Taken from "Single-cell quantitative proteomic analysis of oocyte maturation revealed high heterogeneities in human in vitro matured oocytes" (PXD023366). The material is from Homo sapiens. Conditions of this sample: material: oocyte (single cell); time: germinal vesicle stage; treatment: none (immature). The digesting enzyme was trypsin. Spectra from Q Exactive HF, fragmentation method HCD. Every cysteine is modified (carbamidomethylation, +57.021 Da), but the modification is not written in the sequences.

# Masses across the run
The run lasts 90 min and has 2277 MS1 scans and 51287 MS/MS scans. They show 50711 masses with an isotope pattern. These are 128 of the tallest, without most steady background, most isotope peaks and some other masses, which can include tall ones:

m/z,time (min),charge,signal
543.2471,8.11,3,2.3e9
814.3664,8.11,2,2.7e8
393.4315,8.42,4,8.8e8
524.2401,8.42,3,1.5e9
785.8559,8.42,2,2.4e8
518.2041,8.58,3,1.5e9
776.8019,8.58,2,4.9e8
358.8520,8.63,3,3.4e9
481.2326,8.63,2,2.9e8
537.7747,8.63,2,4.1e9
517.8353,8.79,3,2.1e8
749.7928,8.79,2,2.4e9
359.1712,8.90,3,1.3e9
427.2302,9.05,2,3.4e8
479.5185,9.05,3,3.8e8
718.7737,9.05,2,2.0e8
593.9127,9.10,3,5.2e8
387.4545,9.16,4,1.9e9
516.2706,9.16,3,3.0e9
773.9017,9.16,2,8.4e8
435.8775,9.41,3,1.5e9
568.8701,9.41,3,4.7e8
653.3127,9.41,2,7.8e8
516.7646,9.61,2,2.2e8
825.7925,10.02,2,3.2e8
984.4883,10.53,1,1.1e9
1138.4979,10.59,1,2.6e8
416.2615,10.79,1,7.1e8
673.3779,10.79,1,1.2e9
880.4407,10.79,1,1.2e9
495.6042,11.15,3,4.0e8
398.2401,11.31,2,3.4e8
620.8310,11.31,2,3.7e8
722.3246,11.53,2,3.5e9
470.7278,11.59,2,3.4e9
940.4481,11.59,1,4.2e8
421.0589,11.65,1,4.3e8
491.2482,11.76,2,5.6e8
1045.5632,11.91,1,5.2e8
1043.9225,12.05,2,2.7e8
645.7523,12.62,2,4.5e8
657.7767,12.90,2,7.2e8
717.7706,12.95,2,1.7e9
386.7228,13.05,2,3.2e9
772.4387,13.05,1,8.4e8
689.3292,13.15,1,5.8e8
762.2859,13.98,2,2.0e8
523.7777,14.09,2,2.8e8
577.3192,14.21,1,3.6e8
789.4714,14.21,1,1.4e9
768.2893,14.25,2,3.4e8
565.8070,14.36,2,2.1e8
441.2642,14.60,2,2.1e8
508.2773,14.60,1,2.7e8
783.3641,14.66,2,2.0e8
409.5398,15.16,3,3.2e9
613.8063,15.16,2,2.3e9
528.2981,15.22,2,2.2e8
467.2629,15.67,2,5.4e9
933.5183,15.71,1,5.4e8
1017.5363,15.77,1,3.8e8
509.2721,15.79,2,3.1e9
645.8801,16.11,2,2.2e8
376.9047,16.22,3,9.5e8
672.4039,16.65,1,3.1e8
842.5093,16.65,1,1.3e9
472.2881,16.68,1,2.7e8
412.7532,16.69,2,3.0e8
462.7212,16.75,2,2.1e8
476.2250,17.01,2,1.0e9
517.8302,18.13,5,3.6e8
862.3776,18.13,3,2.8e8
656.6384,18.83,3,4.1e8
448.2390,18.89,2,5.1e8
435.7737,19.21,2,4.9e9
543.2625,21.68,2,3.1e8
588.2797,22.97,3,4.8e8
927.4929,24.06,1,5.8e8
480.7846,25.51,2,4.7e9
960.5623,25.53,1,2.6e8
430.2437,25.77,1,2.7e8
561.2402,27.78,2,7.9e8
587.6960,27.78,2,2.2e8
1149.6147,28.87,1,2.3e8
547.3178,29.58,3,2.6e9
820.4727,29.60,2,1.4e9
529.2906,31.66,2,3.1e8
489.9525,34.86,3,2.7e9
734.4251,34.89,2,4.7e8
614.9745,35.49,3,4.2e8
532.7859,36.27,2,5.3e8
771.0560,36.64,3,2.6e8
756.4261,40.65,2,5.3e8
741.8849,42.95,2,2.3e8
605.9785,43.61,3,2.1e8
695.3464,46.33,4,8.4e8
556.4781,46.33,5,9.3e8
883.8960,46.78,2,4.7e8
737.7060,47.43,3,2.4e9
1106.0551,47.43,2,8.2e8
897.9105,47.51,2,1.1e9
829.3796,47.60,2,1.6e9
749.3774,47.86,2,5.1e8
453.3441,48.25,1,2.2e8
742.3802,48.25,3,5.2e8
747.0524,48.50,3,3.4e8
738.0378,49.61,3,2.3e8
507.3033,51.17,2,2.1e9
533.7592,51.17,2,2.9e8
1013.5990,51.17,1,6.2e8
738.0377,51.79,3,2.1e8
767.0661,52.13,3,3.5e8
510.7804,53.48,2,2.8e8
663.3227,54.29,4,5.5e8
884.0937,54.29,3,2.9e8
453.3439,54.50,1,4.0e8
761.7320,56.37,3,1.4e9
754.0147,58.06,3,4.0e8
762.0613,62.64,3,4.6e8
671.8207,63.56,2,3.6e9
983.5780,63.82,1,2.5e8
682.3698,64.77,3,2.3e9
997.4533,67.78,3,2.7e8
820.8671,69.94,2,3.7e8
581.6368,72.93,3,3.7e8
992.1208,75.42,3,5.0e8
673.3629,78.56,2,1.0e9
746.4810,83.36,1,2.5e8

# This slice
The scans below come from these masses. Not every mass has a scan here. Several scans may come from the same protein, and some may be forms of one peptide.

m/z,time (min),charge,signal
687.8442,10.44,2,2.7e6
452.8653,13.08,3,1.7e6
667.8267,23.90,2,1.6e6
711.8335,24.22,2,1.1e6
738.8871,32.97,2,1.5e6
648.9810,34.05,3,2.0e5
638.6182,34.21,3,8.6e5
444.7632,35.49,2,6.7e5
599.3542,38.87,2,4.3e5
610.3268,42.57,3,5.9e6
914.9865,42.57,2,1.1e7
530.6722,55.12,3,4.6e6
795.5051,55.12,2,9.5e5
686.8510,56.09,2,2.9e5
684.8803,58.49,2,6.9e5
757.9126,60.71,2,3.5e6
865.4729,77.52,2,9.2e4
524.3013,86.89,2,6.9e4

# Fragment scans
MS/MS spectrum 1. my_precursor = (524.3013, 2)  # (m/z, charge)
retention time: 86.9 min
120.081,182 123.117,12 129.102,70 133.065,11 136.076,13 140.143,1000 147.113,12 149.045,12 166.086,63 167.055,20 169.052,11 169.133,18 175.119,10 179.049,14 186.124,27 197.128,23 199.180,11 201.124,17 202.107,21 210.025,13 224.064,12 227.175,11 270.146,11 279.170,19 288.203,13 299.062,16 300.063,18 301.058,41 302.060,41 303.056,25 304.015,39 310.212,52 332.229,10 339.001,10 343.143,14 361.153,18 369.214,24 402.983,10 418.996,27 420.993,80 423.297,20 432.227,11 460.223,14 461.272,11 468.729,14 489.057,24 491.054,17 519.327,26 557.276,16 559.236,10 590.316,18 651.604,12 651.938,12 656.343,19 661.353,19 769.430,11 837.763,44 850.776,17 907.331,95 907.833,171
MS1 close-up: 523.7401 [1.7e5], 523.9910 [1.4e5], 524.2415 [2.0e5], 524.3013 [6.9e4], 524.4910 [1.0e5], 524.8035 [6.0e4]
Peak identities: 120.081: Imm-F, 166.086: y1, 279.170: y2, 656.343: b6, 361.153: b3, 201.124: b2, 557.276: b5, 460.223: b4, 343.143: b3-H2O, 769.430: b7, 432.227: a4
Shortlist:
  LSCVPVLIF, probability 0.90

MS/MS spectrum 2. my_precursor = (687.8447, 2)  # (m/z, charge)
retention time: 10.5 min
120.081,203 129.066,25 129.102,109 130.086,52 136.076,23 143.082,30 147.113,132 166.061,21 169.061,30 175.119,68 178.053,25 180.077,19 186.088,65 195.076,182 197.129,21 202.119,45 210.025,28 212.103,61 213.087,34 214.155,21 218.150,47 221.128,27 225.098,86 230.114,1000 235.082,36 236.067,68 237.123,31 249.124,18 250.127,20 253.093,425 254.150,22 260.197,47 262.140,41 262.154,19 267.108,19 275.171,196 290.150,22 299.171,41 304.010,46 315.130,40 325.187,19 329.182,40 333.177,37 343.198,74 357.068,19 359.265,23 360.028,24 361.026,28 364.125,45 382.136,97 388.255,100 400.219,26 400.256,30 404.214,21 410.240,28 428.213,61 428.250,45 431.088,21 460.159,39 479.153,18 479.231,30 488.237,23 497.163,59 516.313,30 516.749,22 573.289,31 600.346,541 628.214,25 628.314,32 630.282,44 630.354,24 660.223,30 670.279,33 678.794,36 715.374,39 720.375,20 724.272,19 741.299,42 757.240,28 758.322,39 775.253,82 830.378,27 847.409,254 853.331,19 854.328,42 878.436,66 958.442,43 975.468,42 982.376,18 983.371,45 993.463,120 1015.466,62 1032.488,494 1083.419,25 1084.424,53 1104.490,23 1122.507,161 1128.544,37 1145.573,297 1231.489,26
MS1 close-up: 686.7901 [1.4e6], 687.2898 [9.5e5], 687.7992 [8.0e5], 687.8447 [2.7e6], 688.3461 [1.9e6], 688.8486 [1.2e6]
Peak identities: 230.114: b2, 1032.488: y10, 1145.573: y11, 847.409: y8, 275.171: y3, 147.113: y1, 129.102: y1-H2O, 388.255: y4, 343.198: b3, 186.088: int. GQ, 1015.466: y10-NH3, 212.103: b2-H2O, 130.086: y1-NH3, 218.150: y2, 202.119: a2, 958.442: y9-NH3, 975.468: y9, 299.171: int. QIG, 460.159: int. QCGN, 1128.544: y11-NH3, 213.087: b2-NH3, 573.289: y11^2, 516.313: y5, 830.378: y8-NH3, 400.219: b4, 129.066: int. GA, 630.354: y6, 488.237: y9^2, 516.749: y10^2, 325.187: b3-H2O
Shortlist:
  TQIGQCGNQIGAK, probability 0.99

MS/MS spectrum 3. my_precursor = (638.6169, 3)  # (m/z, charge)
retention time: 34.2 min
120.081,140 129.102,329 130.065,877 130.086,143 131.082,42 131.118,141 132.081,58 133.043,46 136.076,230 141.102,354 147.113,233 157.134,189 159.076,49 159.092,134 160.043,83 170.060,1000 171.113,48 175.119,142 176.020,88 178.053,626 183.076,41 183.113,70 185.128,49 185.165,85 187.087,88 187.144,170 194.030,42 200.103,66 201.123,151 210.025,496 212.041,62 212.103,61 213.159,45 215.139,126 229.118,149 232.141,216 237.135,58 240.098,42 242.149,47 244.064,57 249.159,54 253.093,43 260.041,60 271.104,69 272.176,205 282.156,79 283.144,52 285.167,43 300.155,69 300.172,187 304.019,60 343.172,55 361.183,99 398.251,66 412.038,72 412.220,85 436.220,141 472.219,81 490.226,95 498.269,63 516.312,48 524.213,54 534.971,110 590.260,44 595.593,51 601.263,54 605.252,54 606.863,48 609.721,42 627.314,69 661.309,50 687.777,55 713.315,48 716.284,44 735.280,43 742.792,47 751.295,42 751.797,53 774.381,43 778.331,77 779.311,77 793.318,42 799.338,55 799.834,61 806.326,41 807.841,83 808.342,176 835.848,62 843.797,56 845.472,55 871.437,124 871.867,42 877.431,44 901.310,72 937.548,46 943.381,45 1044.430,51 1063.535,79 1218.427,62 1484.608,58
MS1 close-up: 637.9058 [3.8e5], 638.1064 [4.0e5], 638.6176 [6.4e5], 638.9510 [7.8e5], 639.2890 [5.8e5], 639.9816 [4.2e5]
Peak identities: 136.076: Imm-Y, 232.141: y2, 272.176: a2, 300.172: b2, 175.119: y1, 159.092: Imm-W, 361.183: y3, 490.226: y4, 807.841: y13^2, 472.219: y4-H2O, 343.172: y3-H2O, 605.252: y5, 751.797: y12^2 iso1, 742.792: y12-NH3^2, 751.295: y12^2
Shortlist:
  LWIQRPGIYEDEEGR + an iron(III) ion in place of three protons (+52.911 Da) (site open), probability 0.70

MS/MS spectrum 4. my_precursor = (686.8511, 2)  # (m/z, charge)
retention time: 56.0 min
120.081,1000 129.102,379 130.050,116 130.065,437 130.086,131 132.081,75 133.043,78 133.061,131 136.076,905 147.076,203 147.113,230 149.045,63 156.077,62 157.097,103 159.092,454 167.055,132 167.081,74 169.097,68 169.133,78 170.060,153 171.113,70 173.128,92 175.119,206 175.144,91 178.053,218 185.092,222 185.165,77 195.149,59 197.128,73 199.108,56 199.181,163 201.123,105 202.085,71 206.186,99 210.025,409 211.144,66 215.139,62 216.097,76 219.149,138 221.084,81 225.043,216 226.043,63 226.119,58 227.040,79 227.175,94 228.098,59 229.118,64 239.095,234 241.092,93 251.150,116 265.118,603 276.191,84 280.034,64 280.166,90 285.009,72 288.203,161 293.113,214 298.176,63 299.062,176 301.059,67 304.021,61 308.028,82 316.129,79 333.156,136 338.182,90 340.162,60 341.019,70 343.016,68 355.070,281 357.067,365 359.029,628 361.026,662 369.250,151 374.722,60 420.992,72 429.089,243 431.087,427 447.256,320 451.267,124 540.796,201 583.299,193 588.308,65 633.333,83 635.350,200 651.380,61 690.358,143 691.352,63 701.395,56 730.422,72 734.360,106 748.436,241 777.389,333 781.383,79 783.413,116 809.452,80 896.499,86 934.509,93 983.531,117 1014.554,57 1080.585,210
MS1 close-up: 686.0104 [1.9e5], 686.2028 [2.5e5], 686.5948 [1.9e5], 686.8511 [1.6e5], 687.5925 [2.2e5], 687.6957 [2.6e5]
Peak identities: 136.076: Imm-Y, 265.118: a2, 159.092: Imm-W, 293.113: b2, 1080.585: y9, 147.076: y1, 540.796: y9^2, 635.350: int. PSITVH, 583.299: y4, 333.156: y2, 451.267: int. ITVH, 983.531: y8, 130.050: y1-NH3, 783.413: y6, 338.182: int. TVH, 280.166: int. PSI-H2O, 896.499: y7, 316.129: y2-NH3, 298.176: int. PSI
Shortlist:
  YEPSITVHLWQ, probability 0.90

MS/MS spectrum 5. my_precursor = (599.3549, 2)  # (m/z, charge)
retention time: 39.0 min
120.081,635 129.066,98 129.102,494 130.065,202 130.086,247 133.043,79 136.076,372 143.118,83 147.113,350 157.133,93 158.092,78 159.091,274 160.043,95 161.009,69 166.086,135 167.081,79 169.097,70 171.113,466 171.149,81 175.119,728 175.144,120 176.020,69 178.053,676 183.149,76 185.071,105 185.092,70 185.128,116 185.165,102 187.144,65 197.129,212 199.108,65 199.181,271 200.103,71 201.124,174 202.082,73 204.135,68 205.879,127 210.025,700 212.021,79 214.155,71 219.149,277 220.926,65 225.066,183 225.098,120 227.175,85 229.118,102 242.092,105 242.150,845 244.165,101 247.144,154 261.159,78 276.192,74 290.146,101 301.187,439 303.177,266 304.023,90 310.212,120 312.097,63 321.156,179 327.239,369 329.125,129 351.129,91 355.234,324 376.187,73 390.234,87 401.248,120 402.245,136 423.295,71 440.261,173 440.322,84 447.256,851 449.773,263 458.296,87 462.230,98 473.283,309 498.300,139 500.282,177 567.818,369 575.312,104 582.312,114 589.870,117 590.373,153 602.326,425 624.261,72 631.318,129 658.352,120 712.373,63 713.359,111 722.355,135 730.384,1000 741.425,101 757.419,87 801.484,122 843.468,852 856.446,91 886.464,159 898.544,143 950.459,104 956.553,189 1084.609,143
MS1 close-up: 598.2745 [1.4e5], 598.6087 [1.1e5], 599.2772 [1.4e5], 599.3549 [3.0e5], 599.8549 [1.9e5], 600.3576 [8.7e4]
Peak identities: 730.384: y7, 843.468: y8, 242.150: b3, 175.119: y1, 171.113: b2, 602.326: y6, 327.239: a4, 355.234: b4, 473.283: y5, 303.177: y3, 956.553: y9, 1084.609: y11, 402.245: y4, 713.359: y7-NH3, 143.118: a2, 158.092: y1-NH3, 214.155: a3, 712.373: y7-H2O
Shortlist:
  LGALLQEAVGAR, probability 0.99
Probable second peptide in the scan: VFEVM[Oxidation]LATDR [z=2] - 247.144: b2, 290.146: y2, 376.187: b3, 462.230: y4, 575.312: y5, 722.355: y6, 950.459: y8

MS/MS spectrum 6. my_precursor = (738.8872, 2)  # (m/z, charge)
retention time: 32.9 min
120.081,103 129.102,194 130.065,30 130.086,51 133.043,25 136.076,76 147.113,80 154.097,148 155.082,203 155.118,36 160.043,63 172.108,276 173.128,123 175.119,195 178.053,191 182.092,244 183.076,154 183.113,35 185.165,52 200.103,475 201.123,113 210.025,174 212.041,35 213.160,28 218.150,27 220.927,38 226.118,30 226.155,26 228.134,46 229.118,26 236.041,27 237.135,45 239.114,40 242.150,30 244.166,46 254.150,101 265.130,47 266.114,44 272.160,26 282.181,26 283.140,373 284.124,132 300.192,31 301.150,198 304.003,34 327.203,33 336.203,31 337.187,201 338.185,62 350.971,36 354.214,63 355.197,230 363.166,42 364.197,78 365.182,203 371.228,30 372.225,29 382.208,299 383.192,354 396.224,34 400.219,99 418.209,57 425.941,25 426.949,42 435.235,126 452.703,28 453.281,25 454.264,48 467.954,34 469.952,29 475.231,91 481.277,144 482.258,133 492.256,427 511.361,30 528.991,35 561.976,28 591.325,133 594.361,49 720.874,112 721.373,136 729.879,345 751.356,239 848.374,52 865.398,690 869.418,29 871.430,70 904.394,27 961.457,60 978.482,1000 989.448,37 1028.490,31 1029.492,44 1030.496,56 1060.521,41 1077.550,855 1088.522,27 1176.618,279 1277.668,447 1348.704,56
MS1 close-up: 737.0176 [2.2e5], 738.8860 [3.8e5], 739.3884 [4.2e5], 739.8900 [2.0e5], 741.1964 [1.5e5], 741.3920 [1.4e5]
Peak identities: 978.482: y8, 1077.550: y9, 865.398: y7, 200.103: b2, 1277.668: y11, 492.256: y4, 283.140: b3-H2O, 383.192: b4-NH3, 729.879: precursor-H2O^2, 382.208: b4-H2O, 1176.618: y10, 172.108: a2, 182.092: b2-H2O, 751.356: y6, 155.082: int. GP, 301.150: b3, 175.119: y1, 183.076: b2-NH3, 481.277: b5-H2O, 591.325: y5, 482.258: b5-NH3, 284.124: b3-NH3, 435.235: y3, 173.128: int. TV-CO, 201.123: int. TV, 254.150: int. VGP, 400.219: b4, 475.231: y4-NH3, 136.076: Imm-Y, 338.185: y2, 961.457: y8-NH3, 418.209: y3-NH3, 1348.704: y12, 848.374: y7-NH3, 185.165: int. VL-CO, 594.361: b6-H2O, 228.134: int. LN, 1060.521: y9-NH3, 183.113: int. TV-H2O, 327.203: int. VLN, 300.192: int. TVV, 371.228: int. ATVV, 372.225: a4, 869.418: b8-NH3, 213.160: int. VL, 272.160: int. ATV, 282.181: int. TVV-H2O, 133.043: Imm-C(cam)
Shortlist:
  QATVVLNCVGPYR, probability 0.99

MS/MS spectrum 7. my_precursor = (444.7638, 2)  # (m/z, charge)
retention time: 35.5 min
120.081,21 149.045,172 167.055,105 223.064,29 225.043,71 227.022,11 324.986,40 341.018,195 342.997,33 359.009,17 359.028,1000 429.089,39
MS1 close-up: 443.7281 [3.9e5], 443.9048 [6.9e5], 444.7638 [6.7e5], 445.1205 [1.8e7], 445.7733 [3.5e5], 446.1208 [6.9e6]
Peak identities: 120.081: Imm-F
Shortlist:
  FSILPSPK, probability 0.25

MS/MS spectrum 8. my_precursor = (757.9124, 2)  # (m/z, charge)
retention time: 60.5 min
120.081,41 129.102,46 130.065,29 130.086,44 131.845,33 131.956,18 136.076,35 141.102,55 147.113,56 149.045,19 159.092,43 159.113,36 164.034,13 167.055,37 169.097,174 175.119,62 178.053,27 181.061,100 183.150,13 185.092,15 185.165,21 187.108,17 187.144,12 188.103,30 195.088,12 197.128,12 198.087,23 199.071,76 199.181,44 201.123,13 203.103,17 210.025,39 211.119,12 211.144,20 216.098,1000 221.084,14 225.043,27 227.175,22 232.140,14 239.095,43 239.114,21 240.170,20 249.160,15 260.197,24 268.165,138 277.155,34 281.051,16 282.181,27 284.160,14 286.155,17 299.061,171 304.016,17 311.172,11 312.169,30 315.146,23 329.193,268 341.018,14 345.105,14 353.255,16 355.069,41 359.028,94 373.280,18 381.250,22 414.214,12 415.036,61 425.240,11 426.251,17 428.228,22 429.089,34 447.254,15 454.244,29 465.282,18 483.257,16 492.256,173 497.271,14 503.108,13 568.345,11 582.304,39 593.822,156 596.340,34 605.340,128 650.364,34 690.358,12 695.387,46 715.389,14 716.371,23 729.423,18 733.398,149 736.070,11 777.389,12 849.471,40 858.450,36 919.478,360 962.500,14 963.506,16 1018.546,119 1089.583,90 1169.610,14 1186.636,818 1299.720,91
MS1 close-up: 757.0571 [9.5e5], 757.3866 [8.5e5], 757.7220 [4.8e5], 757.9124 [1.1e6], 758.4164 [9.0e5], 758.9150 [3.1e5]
Peak identities: 216.098: b2, 919.478: y7, 329.193: y3, 169.097: int. PA, 492.256: y4, 593.822: y10^2, 733.398: y6, 268.165: int. PAV, 605.340: y5, 1018.546: y8, 1299.720: y11, 1089.583: y9, 199.071: b2-NH3, 175.119: y1, 141.102: int. PA-CO, 695.387: int. PAVWQL, 159.092: Imm-W, 582.304: int. PAVWQ, 136.076: Imm-Y, 596.340: b6, 277.155: int. LY, 650.364: y11^2, 312.169: y3-NH3, 188.103: a2, 454.244: int. PAVW, 282.181: int. LPA, 315.146: int. WQ, 716.371: y6-NH3, 198.087: b2-H2O, 381.250: int. LPAV, 428.228: int. WQL, 211.144: int. LP, 286.155: int. VW, 249.160: int. LY-CO, 497.271: b5, 232.140: y2, 183.150: int. LP-CO, 414.214: int. VWQ, 311.172: b3-H2O, 568.345: a6
Shortlist:
  SQLPAVWQLYPGR, probability 0.99

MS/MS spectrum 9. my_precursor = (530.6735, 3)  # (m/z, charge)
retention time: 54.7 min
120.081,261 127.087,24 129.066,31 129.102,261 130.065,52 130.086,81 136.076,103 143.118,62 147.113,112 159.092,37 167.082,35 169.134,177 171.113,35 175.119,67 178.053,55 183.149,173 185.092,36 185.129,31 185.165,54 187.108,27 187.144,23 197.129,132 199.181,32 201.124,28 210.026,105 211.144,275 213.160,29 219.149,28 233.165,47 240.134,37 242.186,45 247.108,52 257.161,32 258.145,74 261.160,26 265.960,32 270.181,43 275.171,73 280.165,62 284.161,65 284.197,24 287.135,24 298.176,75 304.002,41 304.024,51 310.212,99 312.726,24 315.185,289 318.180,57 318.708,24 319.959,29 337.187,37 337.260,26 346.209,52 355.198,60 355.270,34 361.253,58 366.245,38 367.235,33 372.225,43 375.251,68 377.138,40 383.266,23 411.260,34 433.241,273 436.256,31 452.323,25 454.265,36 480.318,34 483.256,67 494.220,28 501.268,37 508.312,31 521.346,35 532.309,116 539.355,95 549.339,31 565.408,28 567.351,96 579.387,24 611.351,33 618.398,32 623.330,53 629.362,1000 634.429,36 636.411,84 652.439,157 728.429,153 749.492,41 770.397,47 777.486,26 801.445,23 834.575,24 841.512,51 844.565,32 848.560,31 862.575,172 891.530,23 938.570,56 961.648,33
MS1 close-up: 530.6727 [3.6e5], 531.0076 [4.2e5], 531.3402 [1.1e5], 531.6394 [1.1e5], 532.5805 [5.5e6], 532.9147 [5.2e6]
Peak identities: 629.362: y6, 315.185: y6^2, 211.144: int. LP, 433.241: y4, 129.102: y1-H2O, 169.134: b3-H2O^2, 183.149: int. LP-CO, 862.575: b8, 652.439: b6, 728.429: y7, 197.129: int. VP, 532.309: y5, 147.113: y1, 310.212: int. PLV, 539.355: b5, 130.086: y1-NH3, 298.176: int. LPS, 258.145: y2-NH3, 275.171: y2, 375.251: b7^2, 483.256: int. PVSAQ, 284.161: int. PVS, 280.165: int. LPS-H2O, 355.198: int. PVSA, 938.570: y9, 185.165: int. LV-CO, 346.209: y3, 841.512: y8, 242.186: b2, 270.181: b5^2, 749.492: b7, 366.245: b7-H2O^2, 185.092: int. PS, 634.429: b6-H2O, 521.346: b5-H2O, 167.082: int. PS-H2O, 411.260: int. LPSI, 355.270: b3, 611.351: y6-H2O, 961.648: b9, 257.161: y2-H2O, 844.565: b8-H2O, 508.312: int. PSIPL, 213.160: int. LV, 201.124: int. SI, 187.108: int. VS, 337.260: b3-H2O, 452.323: b4, 287.135: int. SAQ, 579.387: b11^2
Shortlist:
  LKLPSIPLVPVSAQK, probability 0.99

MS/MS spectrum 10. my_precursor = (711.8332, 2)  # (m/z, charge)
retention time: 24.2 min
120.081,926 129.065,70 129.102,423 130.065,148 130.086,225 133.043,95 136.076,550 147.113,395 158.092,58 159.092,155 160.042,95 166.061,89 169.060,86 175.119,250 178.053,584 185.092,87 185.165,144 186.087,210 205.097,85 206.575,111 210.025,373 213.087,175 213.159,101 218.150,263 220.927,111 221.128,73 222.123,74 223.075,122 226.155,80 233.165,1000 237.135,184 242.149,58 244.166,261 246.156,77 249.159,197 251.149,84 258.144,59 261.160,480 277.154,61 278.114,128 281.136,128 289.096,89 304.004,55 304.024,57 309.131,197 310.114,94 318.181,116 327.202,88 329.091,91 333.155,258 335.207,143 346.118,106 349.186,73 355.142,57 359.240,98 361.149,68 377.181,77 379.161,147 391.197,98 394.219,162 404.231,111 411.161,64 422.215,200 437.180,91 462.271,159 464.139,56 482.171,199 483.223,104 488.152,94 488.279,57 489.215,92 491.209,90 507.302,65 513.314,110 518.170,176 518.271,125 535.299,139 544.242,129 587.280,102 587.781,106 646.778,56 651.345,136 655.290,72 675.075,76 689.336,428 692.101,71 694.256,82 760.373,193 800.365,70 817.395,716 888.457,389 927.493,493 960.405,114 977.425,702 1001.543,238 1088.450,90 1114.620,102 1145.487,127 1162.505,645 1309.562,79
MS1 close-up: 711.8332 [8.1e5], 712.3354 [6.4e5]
Peak identities: 233.165: a2, 120.081: Imm-F, 817.395: y8, 977.425: y9, 1162.505: y11, 261.160: b2, 689.336: y6, 129.102: y1-H2O, 147.113: y1, 218.150: y2, 333.155: int. FGQ, 130.086: y1-NH3, 186.087: int. GAG, 760.373: y7, 159.092: Imm-W, 1145.487: y11-NH3, 518.271: y4, 318.181: b3, 960.405: y9-NH3, 404.231: y3, 346.118: int. GQC, 133.043: Imm-C(cam), 489.215: y9^2, 1088.450: y10-NH3, 289.096: int. CGA, 1309.562: y12, 655.290: y12^2, 800.365: y8-NH3, 646.778: y12-NH3^2
Shortlist:
  IFGQCGAGNNWAK, probability 0.99

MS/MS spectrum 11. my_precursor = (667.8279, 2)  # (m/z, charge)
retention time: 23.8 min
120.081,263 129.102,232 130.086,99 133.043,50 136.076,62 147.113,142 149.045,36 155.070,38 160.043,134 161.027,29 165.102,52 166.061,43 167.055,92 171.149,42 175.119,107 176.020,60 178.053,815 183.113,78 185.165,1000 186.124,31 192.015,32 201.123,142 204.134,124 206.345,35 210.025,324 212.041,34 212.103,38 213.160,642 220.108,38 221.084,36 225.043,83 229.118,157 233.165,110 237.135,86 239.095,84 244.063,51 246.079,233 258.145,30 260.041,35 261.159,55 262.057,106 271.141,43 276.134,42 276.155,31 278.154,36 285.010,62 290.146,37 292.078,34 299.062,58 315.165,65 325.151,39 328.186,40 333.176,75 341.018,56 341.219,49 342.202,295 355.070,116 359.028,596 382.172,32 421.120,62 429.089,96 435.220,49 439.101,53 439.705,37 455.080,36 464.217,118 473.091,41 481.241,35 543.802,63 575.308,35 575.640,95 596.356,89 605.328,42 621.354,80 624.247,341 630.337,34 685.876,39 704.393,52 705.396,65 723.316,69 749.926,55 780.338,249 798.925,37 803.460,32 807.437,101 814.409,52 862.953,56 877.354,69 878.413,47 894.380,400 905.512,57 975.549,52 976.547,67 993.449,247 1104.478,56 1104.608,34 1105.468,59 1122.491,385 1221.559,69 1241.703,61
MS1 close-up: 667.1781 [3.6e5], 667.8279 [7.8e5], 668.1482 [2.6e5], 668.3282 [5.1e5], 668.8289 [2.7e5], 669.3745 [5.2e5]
Peak identities: 185.165: a2, 213.160: b2, 894.380: y8, 1122.491: y10, 624.247: y5, 342.202: b3, 780.338: y7, 993.449: y9, 129.102: y1-H2O, 147.113: y1, 204.134: y2, 464.217: y4, 130.086: y1-NH3, 333.176: y3, 723.316: y6, 877.354: y8-NH3, 1221.559: y11, 315.165: y3-H2O, 421.120: int. CME, 1105.468: y10-NH3, 1104.478: y10-H2O, 133.043: Imm-C(cam), 271.141: int. VNG, 328.186: int. VEV, 186.124: y2-H2O
Shortlist:
  IVEVNGVCMEGK, probability 0.99

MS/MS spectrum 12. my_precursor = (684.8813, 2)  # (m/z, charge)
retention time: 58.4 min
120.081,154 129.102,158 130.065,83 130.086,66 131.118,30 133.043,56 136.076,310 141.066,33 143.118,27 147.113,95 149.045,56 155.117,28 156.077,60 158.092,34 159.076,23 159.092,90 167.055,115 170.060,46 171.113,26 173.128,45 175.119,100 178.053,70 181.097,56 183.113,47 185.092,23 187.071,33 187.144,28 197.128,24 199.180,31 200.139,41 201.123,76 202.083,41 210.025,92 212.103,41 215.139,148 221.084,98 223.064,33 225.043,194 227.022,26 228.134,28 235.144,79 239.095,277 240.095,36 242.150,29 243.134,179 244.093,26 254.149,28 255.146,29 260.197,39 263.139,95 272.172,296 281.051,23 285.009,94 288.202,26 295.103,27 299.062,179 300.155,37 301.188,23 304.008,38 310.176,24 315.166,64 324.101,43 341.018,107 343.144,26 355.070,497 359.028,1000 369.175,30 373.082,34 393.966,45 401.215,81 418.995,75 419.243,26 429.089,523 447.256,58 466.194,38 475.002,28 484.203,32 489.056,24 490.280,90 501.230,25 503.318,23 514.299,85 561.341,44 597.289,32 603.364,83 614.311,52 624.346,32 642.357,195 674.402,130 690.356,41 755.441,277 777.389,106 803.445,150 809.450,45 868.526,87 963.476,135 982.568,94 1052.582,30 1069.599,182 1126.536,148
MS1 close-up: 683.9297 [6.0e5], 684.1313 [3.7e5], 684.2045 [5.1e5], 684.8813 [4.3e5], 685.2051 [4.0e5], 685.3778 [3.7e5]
Peak identities: 272.172: y2, 755.441: y6, 642.357: y5, 1069.599: y9, 175.119: y1, 982.568: y8, 868.526: y7, 514.299: y4, 401.215: y3, 614.311: b6, 300.155: b3, 158.092: y1-NH3, 187.071: b2, 624.346: y5-H2O, 597.289: b6-NH3, 484.203: b5-NH3, 369.175: b4-H2O, 1052.582: y9-NH3, 255.146: y2-NH3, 501.230: b5, 159.076: a2
Shortlist:
  ADISNLLQIEPR, probability 0.99

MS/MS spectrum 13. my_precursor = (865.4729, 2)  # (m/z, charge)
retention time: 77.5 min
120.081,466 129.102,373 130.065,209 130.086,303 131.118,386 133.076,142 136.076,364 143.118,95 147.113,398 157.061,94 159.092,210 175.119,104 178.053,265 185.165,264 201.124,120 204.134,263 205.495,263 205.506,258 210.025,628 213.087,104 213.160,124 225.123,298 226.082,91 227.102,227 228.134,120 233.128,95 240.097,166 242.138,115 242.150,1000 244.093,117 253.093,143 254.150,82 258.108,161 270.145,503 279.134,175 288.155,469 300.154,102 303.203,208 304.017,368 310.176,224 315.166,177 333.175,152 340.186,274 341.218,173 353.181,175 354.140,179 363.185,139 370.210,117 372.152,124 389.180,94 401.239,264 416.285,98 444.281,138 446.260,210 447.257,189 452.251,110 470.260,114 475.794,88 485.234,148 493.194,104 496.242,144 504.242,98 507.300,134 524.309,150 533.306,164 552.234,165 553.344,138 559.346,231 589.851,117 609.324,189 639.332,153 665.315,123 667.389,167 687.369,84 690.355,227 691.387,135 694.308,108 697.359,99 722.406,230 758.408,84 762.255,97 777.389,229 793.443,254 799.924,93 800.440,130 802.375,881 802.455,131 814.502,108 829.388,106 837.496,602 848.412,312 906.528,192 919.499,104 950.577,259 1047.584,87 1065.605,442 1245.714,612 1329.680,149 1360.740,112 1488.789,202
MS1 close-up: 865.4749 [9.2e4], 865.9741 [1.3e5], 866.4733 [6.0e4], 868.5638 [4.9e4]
Peak identities: 242.150: b2, 1245.714: y11, 147.113: y1, 129.102: y1-H2O, 136.076: Imm-Y, 130.086: y1-NH3, 225.123: b2-NH3, 340.186: int. PEL, 204.134: y2, 793.443: y7, 559.346: y5, 722.406: y6, 446.260: y4, 1488.789: y13, 906.528: y8, 315.166: y3-H2O, 353.181: b3-NH3, 333.175: y3, 524.309: int. PELLA, 485.234: b4, 372.152: int. QQD, 370.210: b3, 1360.740: y12, 694.308: b6-NH3, 919.499: b8-H2O, 300.154: int. LEG, 799.924: y14-H2O^2, 687.369: int. PELLAY
Shortlist:
  IQQDPELLAYILEGK, probability 0.99

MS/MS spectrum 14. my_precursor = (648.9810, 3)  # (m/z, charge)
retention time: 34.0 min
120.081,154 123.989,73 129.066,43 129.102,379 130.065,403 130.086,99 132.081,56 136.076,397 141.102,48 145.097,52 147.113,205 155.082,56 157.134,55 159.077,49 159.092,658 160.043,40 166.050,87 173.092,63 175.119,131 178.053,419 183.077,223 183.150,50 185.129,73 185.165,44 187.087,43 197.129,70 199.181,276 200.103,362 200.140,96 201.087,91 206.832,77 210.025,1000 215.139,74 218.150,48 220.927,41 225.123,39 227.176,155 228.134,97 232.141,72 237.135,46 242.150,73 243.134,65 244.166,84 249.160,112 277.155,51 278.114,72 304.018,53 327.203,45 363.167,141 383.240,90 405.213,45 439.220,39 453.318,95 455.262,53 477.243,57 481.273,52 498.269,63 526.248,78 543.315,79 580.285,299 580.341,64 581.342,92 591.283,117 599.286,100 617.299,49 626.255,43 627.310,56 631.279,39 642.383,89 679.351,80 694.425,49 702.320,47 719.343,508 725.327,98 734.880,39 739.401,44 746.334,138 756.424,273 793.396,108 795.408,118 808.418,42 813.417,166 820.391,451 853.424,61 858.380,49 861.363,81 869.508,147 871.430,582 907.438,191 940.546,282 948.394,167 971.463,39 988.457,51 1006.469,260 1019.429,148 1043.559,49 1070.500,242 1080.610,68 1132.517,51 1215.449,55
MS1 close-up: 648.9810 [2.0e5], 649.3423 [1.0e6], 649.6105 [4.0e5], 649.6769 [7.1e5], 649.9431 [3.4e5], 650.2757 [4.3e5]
Peak identities: 136.076: Imm-Y, 129.102: y1-H2O, 147.113: y1, 948.394: y8, 813.417: b7, 1019.429: y9, 746.334: y6, 795.408: b7-H2O, 599.286: b5-H2O, 130.086: y1-NH3, 861.363: y7, 526.248: y4, 215.139: a2, 243.134: b2, 1132.517: y10, 617.299: b5, 439.220: y3, 225.123: b2-H2O
Shortlist:
  ELMKDPVIASDGYSYEK, probability 0.99
Probable second peptide in the scan: LLYNNVSNFGR [z=2] - 175.119: y1, 227.176: b2, 232.141: y2, 580.285: y5, 679.351: y6, 793.396: y7, 907.438: y8, 1070.500: y9

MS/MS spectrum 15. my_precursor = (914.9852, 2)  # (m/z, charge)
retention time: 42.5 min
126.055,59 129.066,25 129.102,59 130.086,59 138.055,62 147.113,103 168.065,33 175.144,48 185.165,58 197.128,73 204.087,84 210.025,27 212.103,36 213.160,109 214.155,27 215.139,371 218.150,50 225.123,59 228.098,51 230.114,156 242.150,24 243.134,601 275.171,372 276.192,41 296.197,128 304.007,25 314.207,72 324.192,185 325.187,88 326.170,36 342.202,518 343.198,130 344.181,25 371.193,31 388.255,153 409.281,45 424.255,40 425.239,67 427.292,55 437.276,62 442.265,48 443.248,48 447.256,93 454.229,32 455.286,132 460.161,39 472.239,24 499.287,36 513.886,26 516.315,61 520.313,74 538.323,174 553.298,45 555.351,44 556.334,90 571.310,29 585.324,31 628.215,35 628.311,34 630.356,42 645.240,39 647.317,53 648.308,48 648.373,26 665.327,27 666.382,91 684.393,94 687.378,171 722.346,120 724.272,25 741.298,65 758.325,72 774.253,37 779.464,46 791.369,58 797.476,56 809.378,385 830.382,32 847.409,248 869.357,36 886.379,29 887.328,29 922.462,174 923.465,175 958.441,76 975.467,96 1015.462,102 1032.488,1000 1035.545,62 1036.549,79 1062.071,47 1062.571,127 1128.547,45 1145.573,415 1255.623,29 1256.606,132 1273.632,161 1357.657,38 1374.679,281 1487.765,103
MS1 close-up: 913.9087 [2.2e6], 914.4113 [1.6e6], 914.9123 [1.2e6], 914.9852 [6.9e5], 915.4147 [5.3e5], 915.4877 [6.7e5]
Relative to scan 2, this peptide measures about 454.28 Da heavier. The peaks in common include that scan's y3, y4, y5, y6, y8, y9, y10 and y11. Moved by the same mass: that scan's b2 to 684.393 (b6 here), b3 to 797.476 (b7 here).
Peak identities: 1032.488: y10, 243.134: b2, 342.202: b3, 1145.573: y11, 275.171: y3, 215.139: a2, 1374.679: y13, 847.409: y8, 324.192: b3-H2O, 538.323: b5-H2O, 687.378: y7, 1273.632: y12, 230.114: int. TQ, 388.255: y4, 1256.606: y12-NH3, 455.286: b4, 343.198: int. LTQ, 213.160: int. IV, 1487.765: y14, 147.113: y1, 1015.462: y10-NH3, 975.467: y9, 684.393: b6, 666.382: b6-H2O, 556.334: b5, 325.187: int. LTQ-H2O, 958.441: y9-NH3, 314.207: a3, 437.276: b4-H2O, 516.315: y5, 129.102: y1-H2O, 225.123: b2-H2O, 130.086: y1-NH3, 185.165: int. IV-CO, 797.476: b7, 427.292: a4, 218.150: y2, 442.265: int. VLTQ, 779.464: b7-H2O, 1128.547: y11-NH3, 630.356: y6, 460.161: int. QCGN, 1357.657: y13-NH3, 212.103: int. TQ-H2O, 499.287: y5-NH3, 830.382: y8-NH3, 214.155: int. QI-CO, 129.066: int. GA, 242.150: int. QI
Shortlist:
  EIVLTQIGQCGNQIGAK, probability 0.99

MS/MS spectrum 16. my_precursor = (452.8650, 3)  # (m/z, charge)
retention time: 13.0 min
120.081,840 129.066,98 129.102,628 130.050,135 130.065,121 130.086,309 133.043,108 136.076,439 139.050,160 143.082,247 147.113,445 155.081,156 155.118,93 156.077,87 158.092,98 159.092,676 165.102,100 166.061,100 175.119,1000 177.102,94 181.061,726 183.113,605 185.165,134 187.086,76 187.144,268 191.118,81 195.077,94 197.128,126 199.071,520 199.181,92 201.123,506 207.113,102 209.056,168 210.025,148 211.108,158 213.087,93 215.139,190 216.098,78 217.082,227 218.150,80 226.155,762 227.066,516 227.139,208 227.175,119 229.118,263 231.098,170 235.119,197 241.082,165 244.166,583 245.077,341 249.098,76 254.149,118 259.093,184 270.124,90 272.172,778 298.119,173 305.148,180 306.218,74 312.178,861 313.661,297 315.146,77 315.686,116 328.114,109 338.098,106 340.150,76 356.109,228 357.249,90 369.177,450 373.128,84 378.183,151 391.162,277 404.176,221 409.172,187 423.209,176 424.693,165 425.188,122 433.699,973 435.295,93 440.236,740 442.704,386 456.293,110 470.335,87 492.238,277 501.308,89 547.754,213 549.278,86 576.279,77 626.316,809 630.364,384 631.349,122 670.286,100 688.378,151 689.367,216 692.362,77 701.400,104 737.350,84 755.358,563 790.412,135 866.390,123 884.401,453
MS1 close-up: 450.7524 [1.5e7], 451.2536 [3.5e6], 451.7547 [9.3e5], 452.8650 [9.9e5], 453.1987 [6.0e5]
Peak identities: 175.119: y1, 433.699: y6-H2O^2, 312.178: y2, 626.316: y4, 440.236: y3, 159.092: Imm-W, 755.358: y5, 227.066: b2-H2O, 884.401: y6, 369.177: y5-H2O^2, 442.704: y6^2, 245.077: b2, 313.661: y4^2, 492.238: y7^2, 356.109: b3-H2O, 217.082: a2, 547.754: y8-H2O^2, 305.148: y4-NH3^2, 423.209: y3-NH3, 378.183: y5^2, 866.390: y6-H2O, 158.092: y1-NH3, 737.350: y5-H2O
Shortlist:
  EDEVEEWQHR, probability 0.99

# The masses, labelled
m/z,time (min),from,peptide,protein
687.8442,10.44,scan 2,TQIGQCGNQIGAK,TUBB8
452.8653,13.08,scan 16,EDEVEEWQHR,EZR
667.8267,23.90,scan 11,IVEVNGVCMEGK,NHERF1
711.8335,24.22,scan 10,IFGQCGAGNNWAK,TUBB8
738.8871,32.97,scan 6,QATVVLNCVGPYR,SCCPDH
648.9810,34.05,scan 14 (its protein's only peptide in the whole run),ELMKDPVIASDGYSYEK,WDSUB1 (rests on one peptide)
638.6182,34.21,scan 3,LWIQRPGIYEDEEGR + an iron(III) ion in place of three protons (+52.911 Da) (site open) (uncertain),"TCL1B, if the peptide is right"
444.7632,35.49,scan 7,FSILPSPK (only a guess),"TUBB8 (or a close relative), if the peptide is right"
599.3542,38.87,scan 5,LGALLQEAVGAR,FHIP2B
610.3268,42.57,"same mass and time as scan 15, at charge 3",EIVLTQIGQCGNQIGAK,TUBB8
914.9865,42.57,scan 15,EIVLTQIGQCGNQIGAK,TUBB8
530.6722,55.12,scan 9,LKLPSIPLVPVSAQK,TOMM34
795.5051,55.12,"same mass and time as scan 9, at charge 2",LKLPSIPLVPVSAQK,TOMM34
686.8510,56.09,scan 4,YEPSITVHLWQ,TCL1B
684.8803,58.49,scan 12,ADISNLLQIEPR,TOMM34
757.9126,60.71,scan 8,SQLPAVWQLYPGR,TCL1B
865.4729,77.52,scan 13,IQQDPELLAYILEGK,FHIP2B
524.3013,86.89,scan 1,LSCVPVLIF,ARL3

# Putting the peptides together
- Scans 2, 10 and 15: 3 peptides of Tubulin beta-8 chain (TUBB8, Q3ZCM7). These scans cover residues 3-19 and 91-103 of its 444 residues. Scan 7 may belong here too.
- Scans 4 and 8: 2 peptides of T-cell leukemia/lymphoma protein 1B (TCL1B, O95988). These scans cover residues 55-65 and 82-94 of its 128 residues. Scan 3 may belong here too.
- Scans 5 and 13: 2 peptides of FHF complex subunit HOOK-interacting protein 2B (FHIP2B, Q86V87). These scans cover residues 5-16 and 163-177 of its 743 residues.
- Scans 9 and 12: 2 peptides of Mitochondrial import receptor subunit TOM34 (TOMM34, Q15785). These scans cover residues 142-156 and 282-293 of its 309 residues.